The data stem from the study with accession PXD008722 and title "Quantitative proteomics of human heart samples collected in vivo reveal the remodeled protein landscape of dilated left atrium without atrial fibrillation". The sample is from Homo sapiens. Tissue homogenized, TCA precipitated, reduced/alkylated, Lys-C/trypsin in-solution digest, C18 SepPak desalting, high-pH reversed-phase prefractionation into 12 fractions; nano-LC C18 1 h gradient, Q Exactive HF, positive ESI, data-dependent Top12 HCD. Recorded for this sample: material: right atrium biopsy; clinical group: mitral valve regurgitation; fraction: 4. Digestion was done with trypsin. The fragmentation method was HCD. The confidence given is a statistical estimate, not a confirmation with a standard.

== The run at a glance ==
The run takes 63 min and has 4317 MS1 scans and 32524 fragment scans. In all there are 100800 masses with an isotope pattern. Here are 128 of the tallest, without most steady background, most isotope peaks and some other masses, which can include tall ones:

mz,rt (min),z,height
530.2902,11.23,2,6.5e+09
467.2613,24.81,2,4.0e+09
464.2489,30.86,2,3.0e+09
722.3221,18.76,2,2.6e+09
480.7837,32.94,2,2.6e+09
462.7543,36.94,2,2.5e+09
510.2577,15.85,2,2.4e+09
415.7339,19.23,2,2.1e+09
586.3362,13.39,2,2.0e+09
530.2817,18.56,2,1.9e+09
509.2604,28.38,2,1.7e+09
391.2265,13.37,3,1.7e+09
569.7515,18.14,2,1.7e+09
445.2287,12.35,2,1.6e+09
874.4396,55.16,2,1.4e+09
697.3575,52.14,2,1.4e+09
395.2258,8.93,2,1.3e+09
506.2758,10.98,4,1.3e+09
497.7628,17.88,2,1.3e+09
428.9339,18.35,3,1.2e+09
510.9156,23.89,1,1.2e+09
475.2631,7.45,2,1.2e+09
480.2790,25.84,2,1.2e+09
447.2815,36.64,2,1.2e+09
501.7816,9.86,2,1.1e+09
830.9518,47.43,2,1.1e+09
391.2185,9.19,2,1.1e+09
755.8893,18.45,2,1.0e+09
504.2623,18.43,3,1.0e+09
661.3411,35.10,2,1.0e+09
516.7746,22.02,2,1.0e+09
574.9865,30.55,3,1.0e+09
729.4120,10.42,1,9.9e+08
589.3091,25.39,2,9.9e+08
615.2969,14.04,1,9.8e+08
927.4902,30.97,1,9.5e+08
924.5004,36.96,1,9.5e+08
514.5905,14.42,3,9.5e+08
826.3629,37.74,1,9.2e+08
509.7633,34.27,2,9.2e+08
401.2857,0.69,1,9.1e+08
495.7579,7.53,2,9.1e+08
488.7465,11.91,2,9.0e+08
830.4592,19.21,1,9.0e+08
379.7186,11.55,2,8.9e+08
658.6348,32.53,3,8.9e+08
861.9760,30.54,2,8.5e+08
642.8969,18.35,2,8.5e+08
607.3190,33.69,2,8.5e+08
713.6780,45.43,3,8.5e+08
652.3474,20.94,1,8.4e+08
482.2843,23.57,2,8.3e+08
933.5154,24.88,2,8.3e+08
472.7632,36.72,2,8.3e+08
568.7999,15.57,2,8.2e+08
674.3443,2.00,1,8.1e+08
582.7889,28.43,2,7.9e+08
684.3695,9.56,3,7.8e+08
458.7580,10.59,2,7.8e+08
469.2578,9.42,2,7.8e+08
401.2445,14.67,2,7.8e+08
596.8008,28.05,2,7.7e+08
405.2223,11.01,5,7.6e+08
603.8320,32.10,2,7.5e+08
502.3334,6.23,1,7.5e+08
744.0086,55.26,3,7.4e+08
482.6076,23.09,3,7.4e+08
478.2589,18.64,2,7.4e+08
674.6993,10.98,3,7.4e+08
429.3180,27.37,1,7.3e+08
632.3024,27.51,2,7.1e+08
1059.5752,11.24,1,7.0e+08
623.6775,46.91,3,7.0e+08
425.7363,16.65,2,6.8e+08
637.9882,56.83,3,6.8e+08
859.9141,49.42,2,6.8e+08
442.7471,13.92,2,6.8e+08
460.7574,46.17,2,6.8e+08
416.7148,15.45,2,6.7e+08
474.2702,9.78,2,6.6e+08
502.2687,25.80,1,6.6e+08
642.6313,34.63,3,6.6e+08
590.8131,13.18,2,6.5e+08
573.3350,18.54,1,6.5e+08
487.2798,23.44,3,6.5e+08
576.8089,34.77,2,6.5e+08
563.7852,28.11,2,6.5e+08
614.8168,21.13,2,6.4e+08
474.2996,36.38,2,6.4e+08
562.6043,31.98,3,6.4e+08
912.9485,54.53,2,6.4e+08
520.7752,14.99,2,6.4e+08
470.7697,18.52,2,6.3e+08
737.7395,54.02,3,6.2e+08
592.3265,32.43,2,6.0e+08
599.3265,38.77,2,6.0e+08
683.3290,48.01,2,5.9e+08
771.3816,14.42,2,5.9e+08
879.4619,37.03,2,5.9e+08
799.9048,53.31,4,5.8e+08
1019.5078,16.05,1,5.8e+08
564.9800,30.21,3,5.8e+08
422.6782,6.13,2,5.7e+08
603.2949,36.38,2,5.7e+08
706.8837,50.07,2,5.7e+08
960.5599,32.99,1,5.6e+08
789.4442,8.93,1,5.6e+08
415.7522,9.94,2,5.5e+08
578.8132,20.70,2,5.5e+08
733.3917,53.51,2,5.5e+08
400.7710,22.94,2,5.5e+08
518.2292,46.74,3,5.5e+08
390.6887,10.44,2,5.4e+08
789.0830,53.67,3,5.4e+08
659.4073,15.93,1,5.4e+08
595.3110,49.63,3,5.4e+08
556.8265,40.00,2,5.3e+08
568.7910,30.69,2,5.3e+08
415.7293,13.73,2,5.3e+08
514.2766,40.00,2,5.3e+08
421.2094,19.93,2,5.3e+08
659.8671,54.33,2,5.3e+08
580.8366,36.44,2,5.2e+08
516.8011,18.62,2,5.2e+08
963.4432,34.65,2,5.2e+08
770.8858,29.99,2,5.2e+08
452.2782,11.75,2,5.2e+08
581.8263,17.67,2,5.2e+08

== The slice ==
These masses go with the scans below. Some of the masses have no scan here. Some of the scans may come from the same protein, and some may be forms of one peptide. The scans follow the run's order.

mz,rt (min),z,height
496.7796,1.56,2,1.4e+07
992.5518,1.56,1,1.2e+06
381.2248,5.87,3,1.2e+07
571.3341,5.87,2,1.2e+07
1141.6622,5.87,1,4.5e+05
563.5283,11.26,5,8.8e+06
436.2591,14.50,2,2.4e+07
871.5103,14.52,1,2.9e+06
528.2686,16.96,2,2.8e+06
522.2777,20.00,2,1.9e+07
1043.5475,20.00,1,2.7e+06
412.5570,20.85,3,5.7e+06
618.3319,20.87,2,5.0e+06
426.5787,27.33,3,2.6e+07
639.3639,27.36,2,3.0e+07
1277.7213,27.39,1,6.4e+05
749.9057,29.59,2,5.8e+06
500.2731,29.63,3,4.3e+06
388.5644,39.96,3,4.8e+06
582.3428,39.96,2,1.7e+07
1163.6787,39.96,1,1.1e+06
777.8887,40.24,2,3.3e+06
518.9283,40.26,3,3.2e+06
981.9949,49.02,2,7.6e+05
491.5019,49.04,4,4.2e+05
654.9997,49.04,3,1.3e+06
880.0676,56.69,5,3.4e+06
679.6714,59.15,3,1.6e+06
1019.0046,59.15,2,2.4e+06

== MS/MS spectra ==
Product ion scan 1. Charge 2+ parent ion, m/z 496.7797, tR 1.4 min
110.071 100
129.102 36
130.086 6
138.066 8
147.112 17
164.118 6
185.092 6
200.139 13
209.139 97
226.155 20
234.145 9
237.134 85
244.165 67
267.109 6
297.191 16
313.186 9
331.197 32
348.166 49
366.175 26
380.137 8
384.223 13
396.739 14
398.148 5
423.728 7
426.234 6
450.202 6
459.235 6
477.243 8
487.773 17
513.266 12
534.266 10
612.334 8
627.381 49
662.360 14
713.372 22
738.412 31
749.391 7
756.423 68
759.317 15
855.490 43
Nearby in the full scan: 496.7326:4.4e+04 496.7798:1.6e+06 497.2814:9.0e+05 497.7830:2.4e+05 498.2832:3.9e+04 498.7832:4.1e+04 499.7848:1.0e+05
Call: HVEPAKSPK
Estimated probability: 99%
From: Triadin (TRDN, Q13061)
Annotation:
y1 147.112
y2 244.165
y3 331.197
y6 627.381
y7 756.423
y8 855.490
b2 237.134
b3 366.175
b5 534.266
b6 662.360
b7 749.391
b8^2+ 423.728
y1-H2O 129.102
y1-NH3 130.086
y2-H2O 226.155
y3-H2O 313.186
y7-H2O 738.412
b3-H2O 348.166
a2 209.139
p-H2O^2+ 487.773
int. SP 185.092
int. AK 200.139
int. PAK 297.191
int. PAKS 384.223
int. EPAK 426.234
Imm-H 110.071

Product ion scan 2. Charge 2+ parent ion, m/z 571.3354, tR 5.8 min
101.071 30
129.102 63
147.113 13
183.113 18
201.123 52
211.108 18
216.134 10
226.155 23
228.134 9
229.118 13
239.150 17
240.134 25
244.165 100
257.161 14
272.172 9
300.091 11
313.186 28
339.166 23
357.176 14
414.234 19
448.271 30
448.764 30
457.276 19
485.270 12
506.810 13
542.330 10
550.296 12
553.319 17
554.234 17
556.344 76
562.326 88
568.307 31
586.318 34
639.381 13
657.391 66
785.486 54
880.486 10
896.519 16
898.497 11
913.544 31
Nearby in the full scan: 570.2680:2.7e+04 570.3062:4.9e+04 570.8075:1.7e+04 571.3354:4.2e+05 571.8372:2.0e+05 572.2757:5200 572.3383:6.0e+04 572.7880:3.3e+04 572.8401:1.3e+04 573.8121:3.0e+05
Call: EVQKTPSKPK
Estimated probability: 90%
From: Triadin (TRDN, Q13061)
Annotation:
y1 147.113
y2 244.165
y5 556.344
y6 657.391
y7 785.486
y8 913.544
y8^2+ 457.276
y9^2+ 506.810
b2 229.118
b3 357.176
b4 485.270
b5 586.318
b8 898.497
y1-H2O 129.102
y2-H2O 226.155
y6-H2O 639.381
y8-NH3 896.519
y8-H2O^2+ 448.271
y8-NH3^2+ 448.764
b2-H2O 211.108
b3-H2O 339.166
b5-H2O 568.307
b8-H2O 880.486
a2 201.123
p-H2O^2+ 562.326
int. SK 216.134
int. VQ 228.134
int. QK 257.161
int. PSK 313.186
int. KTPS 414.234
Imm-Q 101.071

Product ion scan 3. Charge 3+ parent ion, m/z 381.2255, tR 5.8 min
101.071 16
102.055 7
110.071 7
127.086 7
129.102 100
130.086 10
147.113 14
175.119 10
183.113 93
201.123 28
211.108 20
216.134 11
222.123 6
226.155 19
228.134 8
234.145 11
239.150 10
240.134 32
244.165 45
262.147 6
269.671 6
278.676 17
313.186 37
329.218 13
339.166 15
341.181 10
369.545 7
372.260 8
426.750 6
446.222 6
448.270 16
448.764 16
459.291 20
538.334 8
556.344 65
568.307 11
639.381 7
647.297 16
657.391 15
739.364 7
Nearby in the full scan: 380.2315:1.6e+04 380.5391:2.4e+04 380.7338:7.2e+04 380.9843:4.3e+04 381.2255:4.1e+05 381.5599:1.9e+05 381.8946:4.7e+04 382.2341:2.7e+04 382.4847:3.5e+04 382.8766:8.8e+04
The same neutral mass as scan 2, at another charge and at about the same time. Recurring here: that scan's y1, y2, y5 and y6.
Call: EVQKTPSKPK
Estimated probability: 99%
From: Triadin (TRDN, Q13061)
Annotation:
y1 147.113
y2 244.165
y3 372.260
y4 459.291
y5 556.344
y5^2+ 278.676
y6 657.391
y1-H2O 129.102
y1-NH3 130.086
y2-H2O 226.155
y5-H2O 538.334
y5-H2O^2+ 269.671
y6-H2O 639.381
y8-H2O^2+ 448.270
y8-NH3^2+ 448.764
b2-H2O 211.108
b3-H2O 339.166
b5-H2O 568.307
a1 102.055
a2 201.123
int. SK 216.134
int. VQ 228.134
int. PSK 313.186
Imm-Q 101.071

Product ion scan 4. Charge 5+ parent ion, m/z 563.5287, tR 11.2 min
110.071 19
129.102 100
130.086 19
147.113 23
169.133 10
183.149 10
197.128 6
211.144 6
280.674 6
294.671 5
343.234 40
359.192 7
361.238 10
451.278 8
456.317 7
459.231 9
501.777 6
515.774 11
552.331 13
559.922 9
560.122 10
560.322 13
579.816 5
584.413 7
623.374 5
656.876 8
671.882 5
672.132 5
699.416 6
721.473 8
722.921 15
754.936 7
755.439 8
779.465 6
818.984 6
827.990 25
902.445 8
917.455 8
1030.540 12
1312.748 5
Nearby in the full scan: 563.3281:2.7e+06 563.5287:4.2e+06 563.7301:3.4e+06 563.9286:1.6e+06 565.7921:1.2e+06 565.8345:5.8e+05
Call: unidentified

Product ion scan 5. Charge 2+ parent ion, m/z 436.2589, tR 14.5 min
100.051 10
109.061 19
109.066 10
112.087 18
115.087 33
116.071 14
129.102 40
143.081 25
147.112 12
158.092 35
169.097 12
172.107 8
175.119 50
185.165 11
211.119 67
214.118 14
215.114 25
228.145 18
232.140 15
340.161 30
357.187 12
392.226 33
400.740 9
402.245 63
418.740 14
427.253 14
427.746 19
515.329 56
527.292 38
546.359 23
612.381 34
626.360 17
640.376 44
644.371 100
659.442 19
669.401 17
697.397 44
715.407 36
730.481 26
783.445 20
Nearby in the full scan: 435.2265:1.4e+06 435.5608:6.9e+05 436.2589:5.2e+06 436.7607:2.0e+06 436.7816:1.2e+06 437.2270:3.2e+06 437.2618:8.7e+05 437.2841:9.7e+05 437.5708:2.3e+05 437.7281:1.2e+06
Call: ARELGLGR
Estimated probability: 99%
From: Calpain-1 catalytic subunit (CAPN1, P07384)
Annotation:
y1 175.119
y2 232.140
y4 402.245
y5 515.329
y6 644.371
y7^2+ 400.740
b2 228.145
b3 357.187
b5 527.292
b6 640.376
b7 697.397
y1-NH3 158.092
y2-NH3 215.114
y6-H2O 626.360
y7-NH3 783.445
y7-NH3^2+ 392.226
b2-NH3 211.119
b3-NH3 340.161
a6 612.381
a7 669.401
p-H2O^2+ 427.253
p-NH3^2+ 427.746
Imm-R-NH3 112.087

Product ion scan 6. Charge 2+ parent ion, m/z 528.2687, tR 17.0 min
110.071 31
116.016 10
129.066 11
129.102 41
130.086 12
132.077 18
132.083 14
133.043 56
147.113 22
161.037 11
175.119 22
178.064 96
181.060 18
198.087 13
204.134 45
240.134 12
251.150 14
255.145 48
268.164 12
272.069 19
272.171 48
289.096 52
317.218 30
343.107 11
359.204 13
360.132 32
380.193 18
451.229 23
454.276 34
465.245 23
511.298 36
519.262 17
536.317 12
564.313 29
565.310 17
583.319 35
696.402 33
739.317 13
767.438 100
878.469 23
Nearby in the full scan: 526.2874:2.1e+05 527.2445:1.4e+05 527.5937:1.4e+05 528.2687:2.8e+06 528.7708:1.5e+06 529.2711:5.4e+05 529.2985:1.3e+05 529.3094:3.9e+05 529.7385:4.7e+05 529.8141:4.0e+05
Call: C(+57.02)QALEHLGK
Estimated probability: 99%
From: Protein unc-45 homolog B (UNC45B, Q8IWX7)
Annotation:
y1 147.113
y2 204.134
y3 317.218
y4 454.276
y5 583.319
y6 696.402
y7 767.438
b2 289.096
b3 360.132
b6 739.317
y1-H2O 129.102
y1-NH3 130.086
y5-H2O 565.310
y8-NH3 878.469
b2-NH3 272.069
b3-NH3 343.107
a1 133.043
p-H2O^2+ 519.262
int. HL 251.150
int. LEH 380.193
int. ALEH 451.229
Imm-H 110.071

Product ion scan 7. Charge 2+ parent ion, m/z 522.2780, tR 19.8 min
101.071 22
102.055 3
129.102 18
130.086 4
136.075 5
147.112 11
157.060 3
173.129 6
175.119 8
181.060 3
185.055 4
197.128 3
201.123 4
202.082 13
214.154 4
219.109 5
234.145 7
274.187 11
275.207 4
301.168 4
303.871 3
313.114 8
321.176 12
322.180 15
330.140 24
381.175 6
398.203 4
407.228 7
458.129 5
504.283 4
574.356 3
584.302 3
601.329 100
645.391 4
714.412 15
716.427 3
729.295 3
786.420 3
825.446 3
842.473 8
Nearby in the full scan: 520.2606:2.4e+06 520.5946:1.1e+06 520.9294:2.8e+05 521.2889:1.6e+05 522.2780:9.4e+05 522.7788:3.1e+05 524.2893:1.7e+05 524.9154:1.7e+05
Call: SNQIPTEVR
Estimated probability: 99%
From: FUN14 domain-containing protein 2 (FUNDC2, Q9BWH2)
Annotation:
y1 175.119
y2 274.187
y5 601.329
y5^2+ 301.168
y6 714.412
y7 842.473
b2 202.082
b3 330.140
y5-NH3 584.302
y7-NH3 825.446
b2-NH3 185.055
b3-NH3 313.114
Imm-Q 101.071
Imm-E 102.055

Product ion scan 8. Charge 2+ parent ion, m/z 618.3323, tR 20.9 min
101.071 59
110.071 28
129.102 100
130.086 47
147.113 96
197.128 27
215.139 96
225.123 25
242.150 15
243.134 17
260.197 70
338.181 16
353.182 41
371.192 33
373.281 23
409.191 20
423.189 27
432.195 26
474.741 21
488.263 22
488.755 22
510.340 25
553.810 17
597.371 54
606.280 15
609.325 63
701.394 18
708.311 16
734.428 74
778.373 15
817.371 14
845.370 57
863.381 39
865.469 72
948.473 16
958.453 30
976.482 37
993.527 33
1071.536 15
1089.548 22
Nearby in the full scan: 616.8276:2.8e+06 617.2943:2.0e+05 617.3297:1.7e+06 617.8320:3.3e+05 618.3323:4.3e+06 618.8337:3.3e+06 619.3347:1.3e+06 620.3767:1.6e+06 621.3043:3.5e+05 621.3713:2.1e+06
Call: ELQMHSHLLK
Estimated probability: 99%
From: 2-oxoadipate dehydrogenase complex component E1 (DHTKD1, Q96HY7)
Annotation:
y1 147.113
y2 260.197
y3 373.281
y4 510.340
y5 597.371
y6 734.428
y7 865.469
y8 993.527
y9^2+ 553.810
b2 243.134
b3 371.192
b7 863.381
b7^2+ 432.195
b9 1089.548
y1-H2O 129.102
y1-NH3 130.086
y8-H2O^2+ 488.263
y8-NH3^2+ 488.755
b2-H2O 225.123
b3-H2O 353.182
b6-H2O 708.311
b7-H2O 845.370
b7-H2O^2+ 423.189
b8-H2O 958.453
b9-H2O 1071.536
a2 215.139
p-H2O^2+ 609.325
int. LQ 242.150
int. SHL 338.181
Imm-Q 101.071
Imm-H 110.071

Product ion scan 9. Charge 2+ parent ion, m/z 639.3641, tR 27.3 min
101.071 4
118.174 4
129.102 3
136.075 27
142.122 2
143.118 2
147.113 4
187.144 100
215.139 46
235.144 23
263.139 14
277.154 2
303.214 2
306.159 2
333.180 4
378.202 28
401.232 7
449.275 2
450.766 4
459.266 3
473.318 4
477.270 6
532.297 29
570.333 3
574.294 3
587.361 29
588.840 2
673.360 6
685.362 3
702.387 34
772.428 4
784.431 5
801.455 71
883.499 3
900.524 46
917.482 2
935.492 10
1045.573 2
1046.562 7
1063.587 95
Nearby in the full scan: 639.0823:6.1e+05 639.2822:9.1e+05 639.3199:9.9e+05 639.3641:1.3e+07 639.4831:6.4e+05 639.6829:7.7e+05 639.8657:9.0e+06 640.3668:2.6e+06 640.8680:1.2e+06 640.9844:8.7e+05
Call: TIYVVDNGLRK
Estimated probability: 99%
From: Protein unc-45 homolog B (UNC45B, Q8IWX7)
Annotation:
y1 147.113
y2 303.214
y4 473.318
y5 587.361
y6 702.387
y7 801.455
y7^2+ 401.232
y8 900.524
y8^2+ 450.766
y9 1063.587
y9^2+ 532.297
y10^2+ 588.840
b2 215.139
b3 378.202
b4 477.270
y1-H2O 129.102
y5-NH3 570.333
y6-NH3 685.362
y7-NH3 784.431
y8-NH3 883.499
y9-H2O 1045.573
y9-NH3 1046.562
b6-H2O 673.360
a2 187.144
a4 449.275
int. YV-CO 235.144
int. YV 263.139
int. IY 277.154
Imm-Y 136.075

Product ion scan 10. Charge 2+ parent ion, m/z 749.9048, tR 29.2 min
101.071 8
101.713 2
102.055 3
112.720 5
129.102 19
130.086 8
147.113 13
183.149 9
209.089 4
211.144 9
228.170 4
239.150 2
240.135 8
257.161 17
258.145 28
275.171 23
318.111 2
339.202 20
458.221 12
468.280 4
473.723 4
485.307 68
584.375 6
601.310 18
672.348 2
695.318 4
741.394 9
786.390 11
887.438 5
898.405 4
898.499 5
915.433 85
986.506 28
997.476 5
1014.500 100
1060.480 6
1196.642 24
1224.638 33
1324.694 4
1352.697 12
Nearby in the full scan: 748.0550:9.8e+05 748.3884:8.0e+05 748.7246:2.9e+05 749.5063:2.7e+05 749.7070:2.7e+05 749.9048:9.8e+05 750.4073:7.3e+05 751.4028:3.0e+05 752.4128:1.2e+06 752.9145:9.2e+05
Call: RVMVDANEVPIQK
Estimated probability: 99%
From: Glycine amidinotransferase, mitochondrial (GATM, P50440)
Annotation:
y1 147.113
y2 275.171
y4 485.307
y5 584.375
y8 898.499
b5 601.310
b6 672.348
b7 786.390
b8 915.433
b8^2+ 458.221
b9 1014.500
b11 1224.638
b12 1352.697
y1-H2O 129.102
y1-NH3 130.086
y2-H2O 257.161
y2-NH3 258.145
y12-H2O 1324.694
b2-NH3 239.150
b8-NH3 898.405
b9-NH3 997.476
a8 887.438
a9 986.506
a11 1196.642
p-NH3^2+ 741.394
int. PI-CO 183.149
int. PI 211.144
int. PIQ 339.202
Imm-Q 101.071
Imm-E 102.055

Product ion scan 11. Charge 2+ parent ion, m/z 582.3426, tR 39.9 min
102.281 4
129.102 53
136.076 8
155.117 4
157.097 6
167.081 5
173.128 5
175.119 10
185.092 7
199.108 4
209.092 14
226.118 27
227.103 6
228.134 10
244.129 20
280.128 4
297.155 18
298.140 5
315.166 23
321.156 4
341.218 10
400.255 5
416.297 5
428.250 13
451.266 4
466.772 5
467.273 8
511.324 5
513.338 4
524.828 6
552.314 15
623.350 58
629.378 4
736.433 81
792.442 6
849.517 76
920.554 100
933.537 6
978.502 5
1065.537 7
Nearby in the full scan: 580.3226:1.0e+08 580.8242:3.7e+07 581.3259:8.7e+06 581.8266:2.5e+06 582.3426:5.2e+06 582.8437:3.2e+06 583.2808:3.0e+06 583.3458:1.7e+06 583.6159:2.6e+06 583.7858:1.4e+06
Call: DKALLATLYR
Estimated probability: 99%
From: Protein unc-45 homolog B (UNC45B, Q8IWX7)
Annotation:
y1 175.119
y3 451.266
y4 552.314
y5 623.350
y6 736.433
y7 849.517
y8 920.554
y9^2+ 524.828
b2 244.129
b3 315.166
b4 428.250
y2-NH3 321.156
b2-H2O 226.118
b2-NH3 227.103
b3-H2O 297.155
b3-NH3 298.140
a4 400.255
Imm-Y 136.076

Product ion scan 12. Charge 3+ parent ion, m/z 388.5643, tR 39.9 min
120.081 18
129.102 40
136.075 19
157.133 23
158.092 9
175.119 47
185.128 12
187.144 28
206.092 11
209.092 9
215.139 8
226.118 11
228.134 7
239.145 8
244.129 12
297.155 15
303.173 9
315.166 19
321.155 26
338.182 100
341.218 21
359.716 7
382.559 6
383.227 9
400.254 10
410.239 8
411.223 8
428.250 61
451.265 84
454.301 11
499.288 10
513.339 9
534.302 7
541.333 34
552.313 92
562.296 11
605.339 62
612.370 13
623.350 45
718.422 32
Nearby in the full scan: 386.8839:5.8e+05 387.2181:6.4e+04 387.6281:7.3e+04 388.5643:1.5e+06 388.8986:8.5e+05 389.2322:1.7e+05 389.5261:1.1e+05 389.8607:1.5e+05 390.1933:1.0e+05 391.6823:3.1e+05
The same neutral mass as scan 11, at another charge and at about the same time. The peaks in common include scan 11's b2, b3, b4, y1, y3, y4 and y5.
Call: DKALLATLYR
Estimated probability: 99%
From: Protein unc-45 homolog B (UNC45B, Q8IWX7)
Annotation:
y1 175.119
y2 338.182
y3 451.265
y4 552.313
y5 623.350
b2 244.129
b3 315.166
b4 428.250
b5 541.333
b6 612.370
y1-NH3 158.092
y2-NH3 321.155
y4-H2O 534.302
y5-H2O 605.339
y5-H2O^2+ 303.173
y6-H2O 718.422
y6-H2O^2+ 359.716
b2-H2O 226.118
b3-H2O 297.155
b4-H2O 410.239
b4-NH3 411.223
a4 400.254
a5 513.339
p-H2O^3+ 382.559
int. AL-CO 157.133
int. AL 185.128
int. TL-CO 187.144
int. TL 215.139
Imm-Y 136.075

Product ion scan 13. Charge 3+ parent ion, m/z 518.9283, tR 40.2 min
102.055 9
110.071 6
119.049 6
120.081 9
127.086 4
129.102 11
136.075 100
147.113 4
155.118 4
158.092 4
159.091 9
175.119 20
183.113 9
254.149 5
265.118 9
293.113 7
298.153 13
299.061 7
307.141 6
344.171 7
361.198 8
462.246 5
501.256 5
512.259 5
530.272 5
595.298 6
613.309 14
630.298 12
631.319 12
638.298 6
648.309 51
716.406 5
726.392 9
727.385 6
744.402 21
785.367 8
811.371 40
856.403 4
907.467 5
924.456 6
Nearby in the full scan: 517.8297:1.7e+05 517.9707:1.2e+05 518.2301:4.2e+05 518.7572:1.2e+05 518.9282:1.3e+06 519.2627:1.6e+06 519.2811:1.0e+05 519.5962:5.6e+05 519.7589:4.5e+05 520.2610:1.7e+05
Call: KWNTTLYEGTWR
Estimated probability: 99%
From: Calpain-1 catalytic subunit (CAPN1, P07384)
Annotation:
y1 175.119
y2 361.198
y3 462.246
y5 648.309
y6 811.371
y7 924.456
b2^2+ 158.092
b4 530.272
b5 631.319
b6 744.402
b7 907.467
y2-NH3 344.171
y4-H2O 501.256
y5-H2O 630.298
b2-NH3 298.153
b4-H2O 512.259
b5-H2O 613.309
b6-H2O 726.392
a6 716.406
int. YE-CO 265.118
int. YE 293.113
Imm-E 102.055
Imm-Y 136.075
Imm-W 159.091

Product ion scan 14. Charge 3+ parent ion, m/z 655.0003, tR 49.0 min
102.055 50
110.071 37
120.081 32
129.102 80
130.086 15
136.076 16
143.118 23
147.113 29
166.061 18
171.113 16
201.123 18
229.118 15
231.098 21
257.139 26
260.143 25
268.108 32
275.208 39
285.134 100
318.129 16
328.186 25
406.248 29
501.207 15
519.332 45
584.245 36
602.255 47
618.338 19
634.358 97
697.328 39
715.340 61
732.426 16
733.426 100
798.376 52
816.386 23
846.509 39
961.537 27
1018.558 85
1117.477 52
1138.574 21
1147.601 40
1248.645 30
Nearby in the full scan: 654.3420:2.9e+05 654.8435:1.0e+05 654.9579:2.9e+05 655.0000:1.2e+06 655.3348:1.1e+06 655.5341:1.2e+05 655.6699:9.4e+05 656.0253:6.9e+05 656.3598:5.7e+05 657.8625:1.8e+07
Call: FHSETLTEGDLVDLMKK
Estimated probability: 99%
From: Carbonyl reductase [NADPH] 3 (CBR3, O75828)
Annotation:
y1 147.113
y2 275.208
y3 406.248
y4 519.332
y5 634.358
y6 733.426
y7 846.509
y8 961.537
y9 1018.558
y10 1147.601
y11 1248.645
b2 285.134
b4 501.207
b5 602.255
b6 715.340
b7 816.386
b10 1117.477
y1-H2O 129.102
y1-NH3 130.086
b5-H2O 584.245
b6-H2O 697.328
b7-H2O 798.376
a2 257.139
int. DL-CO 201.123
int. DL 229.118
int. ET 231.098
int. MK 260.143
int. SET 318.129
int. DLV 328.186
Imm-E 102.055
Imm-H 110.071
Imm-F 120.081

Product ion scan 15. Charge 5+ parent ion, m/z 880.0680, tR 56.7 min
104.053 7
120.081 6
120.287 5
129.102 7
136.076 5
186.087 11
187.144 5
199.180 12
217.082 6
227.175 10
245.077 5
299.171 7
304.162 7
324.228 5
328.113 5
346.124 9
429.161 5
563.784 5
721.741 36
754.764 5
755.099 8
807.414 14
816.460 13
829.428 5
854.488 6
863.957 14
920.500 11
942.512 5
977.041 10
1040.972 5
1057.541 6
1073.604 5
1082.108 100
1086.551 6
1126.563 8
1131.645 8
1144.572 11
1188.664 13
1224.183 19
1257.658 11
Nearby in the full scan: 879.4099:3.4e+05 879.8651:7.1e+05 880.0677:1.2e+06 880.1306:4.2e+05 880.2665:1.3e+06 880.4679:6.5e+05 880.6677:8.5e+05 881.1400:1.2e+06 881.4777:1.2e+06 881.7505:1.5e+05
Call: unidentified

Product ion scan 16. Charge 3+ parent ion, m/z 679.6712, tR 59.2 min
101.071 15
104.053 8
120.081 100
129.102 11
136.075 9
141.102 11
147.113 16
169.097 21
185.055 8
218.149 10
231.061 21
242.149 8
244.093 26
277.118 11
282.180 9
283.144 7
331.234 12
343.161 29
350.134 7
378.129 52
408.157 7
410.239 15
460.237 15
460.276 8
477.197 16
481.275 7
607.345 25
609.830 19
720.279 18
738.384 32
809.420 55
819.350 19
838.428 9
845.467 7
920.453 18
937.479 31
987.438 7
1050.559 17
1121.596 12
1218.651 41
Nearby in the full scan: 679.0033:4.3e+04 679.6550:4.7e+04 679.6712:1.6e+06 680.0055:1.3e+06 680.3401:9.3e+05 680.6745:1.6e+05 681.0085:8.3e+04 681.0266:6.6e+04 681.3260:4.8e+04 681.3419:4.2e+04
Call: DDFVQDVPALQAMFELAK
Estimated probability: 99%
From: Protein unc-45 homolog B (UNC45B, Q8IWX7)
Annotation:
y1 147.113
y2 218.149
y3 331.234
y4 460.276
y5 607.345
y6 738.384
y7 809.420
y8 937.479
y9 1050.559
y10 1121.596
y11 1218.651
y11^2+ 609.830
b2 231.061
b3 378.129
b4 477.197
b6 720.279
b7 819.350
b9 987.438
y1-H2O 129.102
y8-NH3 920.453
y8-H2O^2+ 460.237
a3 350.134
int. PA-CO 141.102
int. PA 169.097
int. LQ 242.149
int. QD 244.093
int. FE 277.118
int. PAL 282.180
int. VQD 343.161
int. MFE 408.157
int. PALQ 410.239
int. PALQA 481.275
Imm-Q 101.071
Imm-M 104.053
Imm-F 120.081

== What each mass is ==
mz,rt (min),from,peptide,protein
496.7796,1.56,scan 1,HVEPAKSPK,TRDN
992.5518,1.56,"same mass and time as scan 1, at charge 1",HVEPAKSPK,TRDN
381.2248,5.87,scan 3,EVQKTPSKPK,TRDN
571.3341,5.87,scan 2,EVQKTPSKPK,TRDN
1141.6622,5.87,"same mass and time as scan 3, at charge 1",EVQKTPSKPK,TRDN
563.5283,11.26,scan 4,not assigned,-
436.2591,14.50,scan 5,ARELGLGR,CAPN1
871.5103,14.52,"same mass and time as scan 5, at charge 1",ARELGLGR,CAPN1
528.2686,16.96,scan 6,C(+57.02)QALEHLGK,UNC45B
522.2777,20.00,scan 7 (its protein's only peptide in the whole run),SNQIPTEVR,FUNDC2 (rests on one peptide)
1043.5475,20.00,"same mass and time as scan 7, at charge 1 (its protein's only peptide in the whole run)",SNQIPTEVR,FUNDC2 (rests on one peptide)
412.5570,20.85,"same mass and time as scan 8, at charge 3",ELQMHSHLLK,DHTKD1
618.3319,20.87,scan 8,ELQMHSHLLK,DHTKD1
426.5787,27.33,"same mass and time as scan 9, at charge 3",TIYVVDNGLRK,UNC45B
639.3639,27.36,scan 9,TIYVVDNGLRK,UNC45B
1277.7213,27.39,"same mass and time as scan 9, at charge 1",TIYVVDNGLRK,UNC45B
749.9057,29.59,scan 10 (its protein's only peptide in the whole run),RVMVDANEVPIQK,GATM (rests on one peptide)
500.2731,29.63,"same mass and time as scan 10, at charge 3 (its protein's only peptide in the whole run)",RVMVDANEVPIQK,GATM (rests on one peptide)
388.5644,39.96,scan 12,DKALLATLYR,UNC45B
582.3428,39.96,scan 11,DKALLATLYR,UNC45B
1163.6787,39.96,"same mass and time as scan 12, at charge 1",DKALLATLYR,UNC45B
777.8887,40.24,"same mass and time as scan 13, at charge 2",KWNTTLYEGTWR,CAPN1
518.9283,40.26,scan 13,KWNTTLYEGTWR,CAPN1
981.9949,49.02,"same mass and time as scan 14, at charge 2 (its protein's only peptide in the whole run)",FHSETLTEGDLVDLMKK,CBR3 (rests on one peptide)
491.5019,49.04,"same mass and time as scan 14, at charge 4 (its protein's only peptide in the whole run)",FHSETLTEGDLVDLMKK,CBR3 (rests on one peptide)
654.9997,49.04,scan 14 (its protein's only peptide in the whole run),FHSETLTEGDLVDLMKK,CBR3 (rests on one peptide)
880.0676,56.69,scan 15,not assigned,-
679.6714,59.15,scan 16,DDFVQDVPALQAMFELAK,UNC45B
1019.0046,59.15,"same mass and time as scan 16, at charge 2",DDFVQDVPALQAMFELAK,UNC45B

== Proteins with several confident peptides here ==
- Scans 1, 2 and 3: 2 peptides of Triadin (TRDN, Q13061). These scans cover residues 239-248 and 403-411 of its 729 residues.
- Scans 5 and 13: 2 peptides of Calpain-1 catalytic subunit (CAPN1, P07384). These scans cover residues 23-30 and 365-376 of its 714 residues.
- Scans 6, 9, 11, 12 and 16: 4 peptides of Protein unc-45 homolog B (UNC45B, Q8IWX7). These scans cover residues 38-47, 84-92, 320-330 and 546-563 of its 931 residues.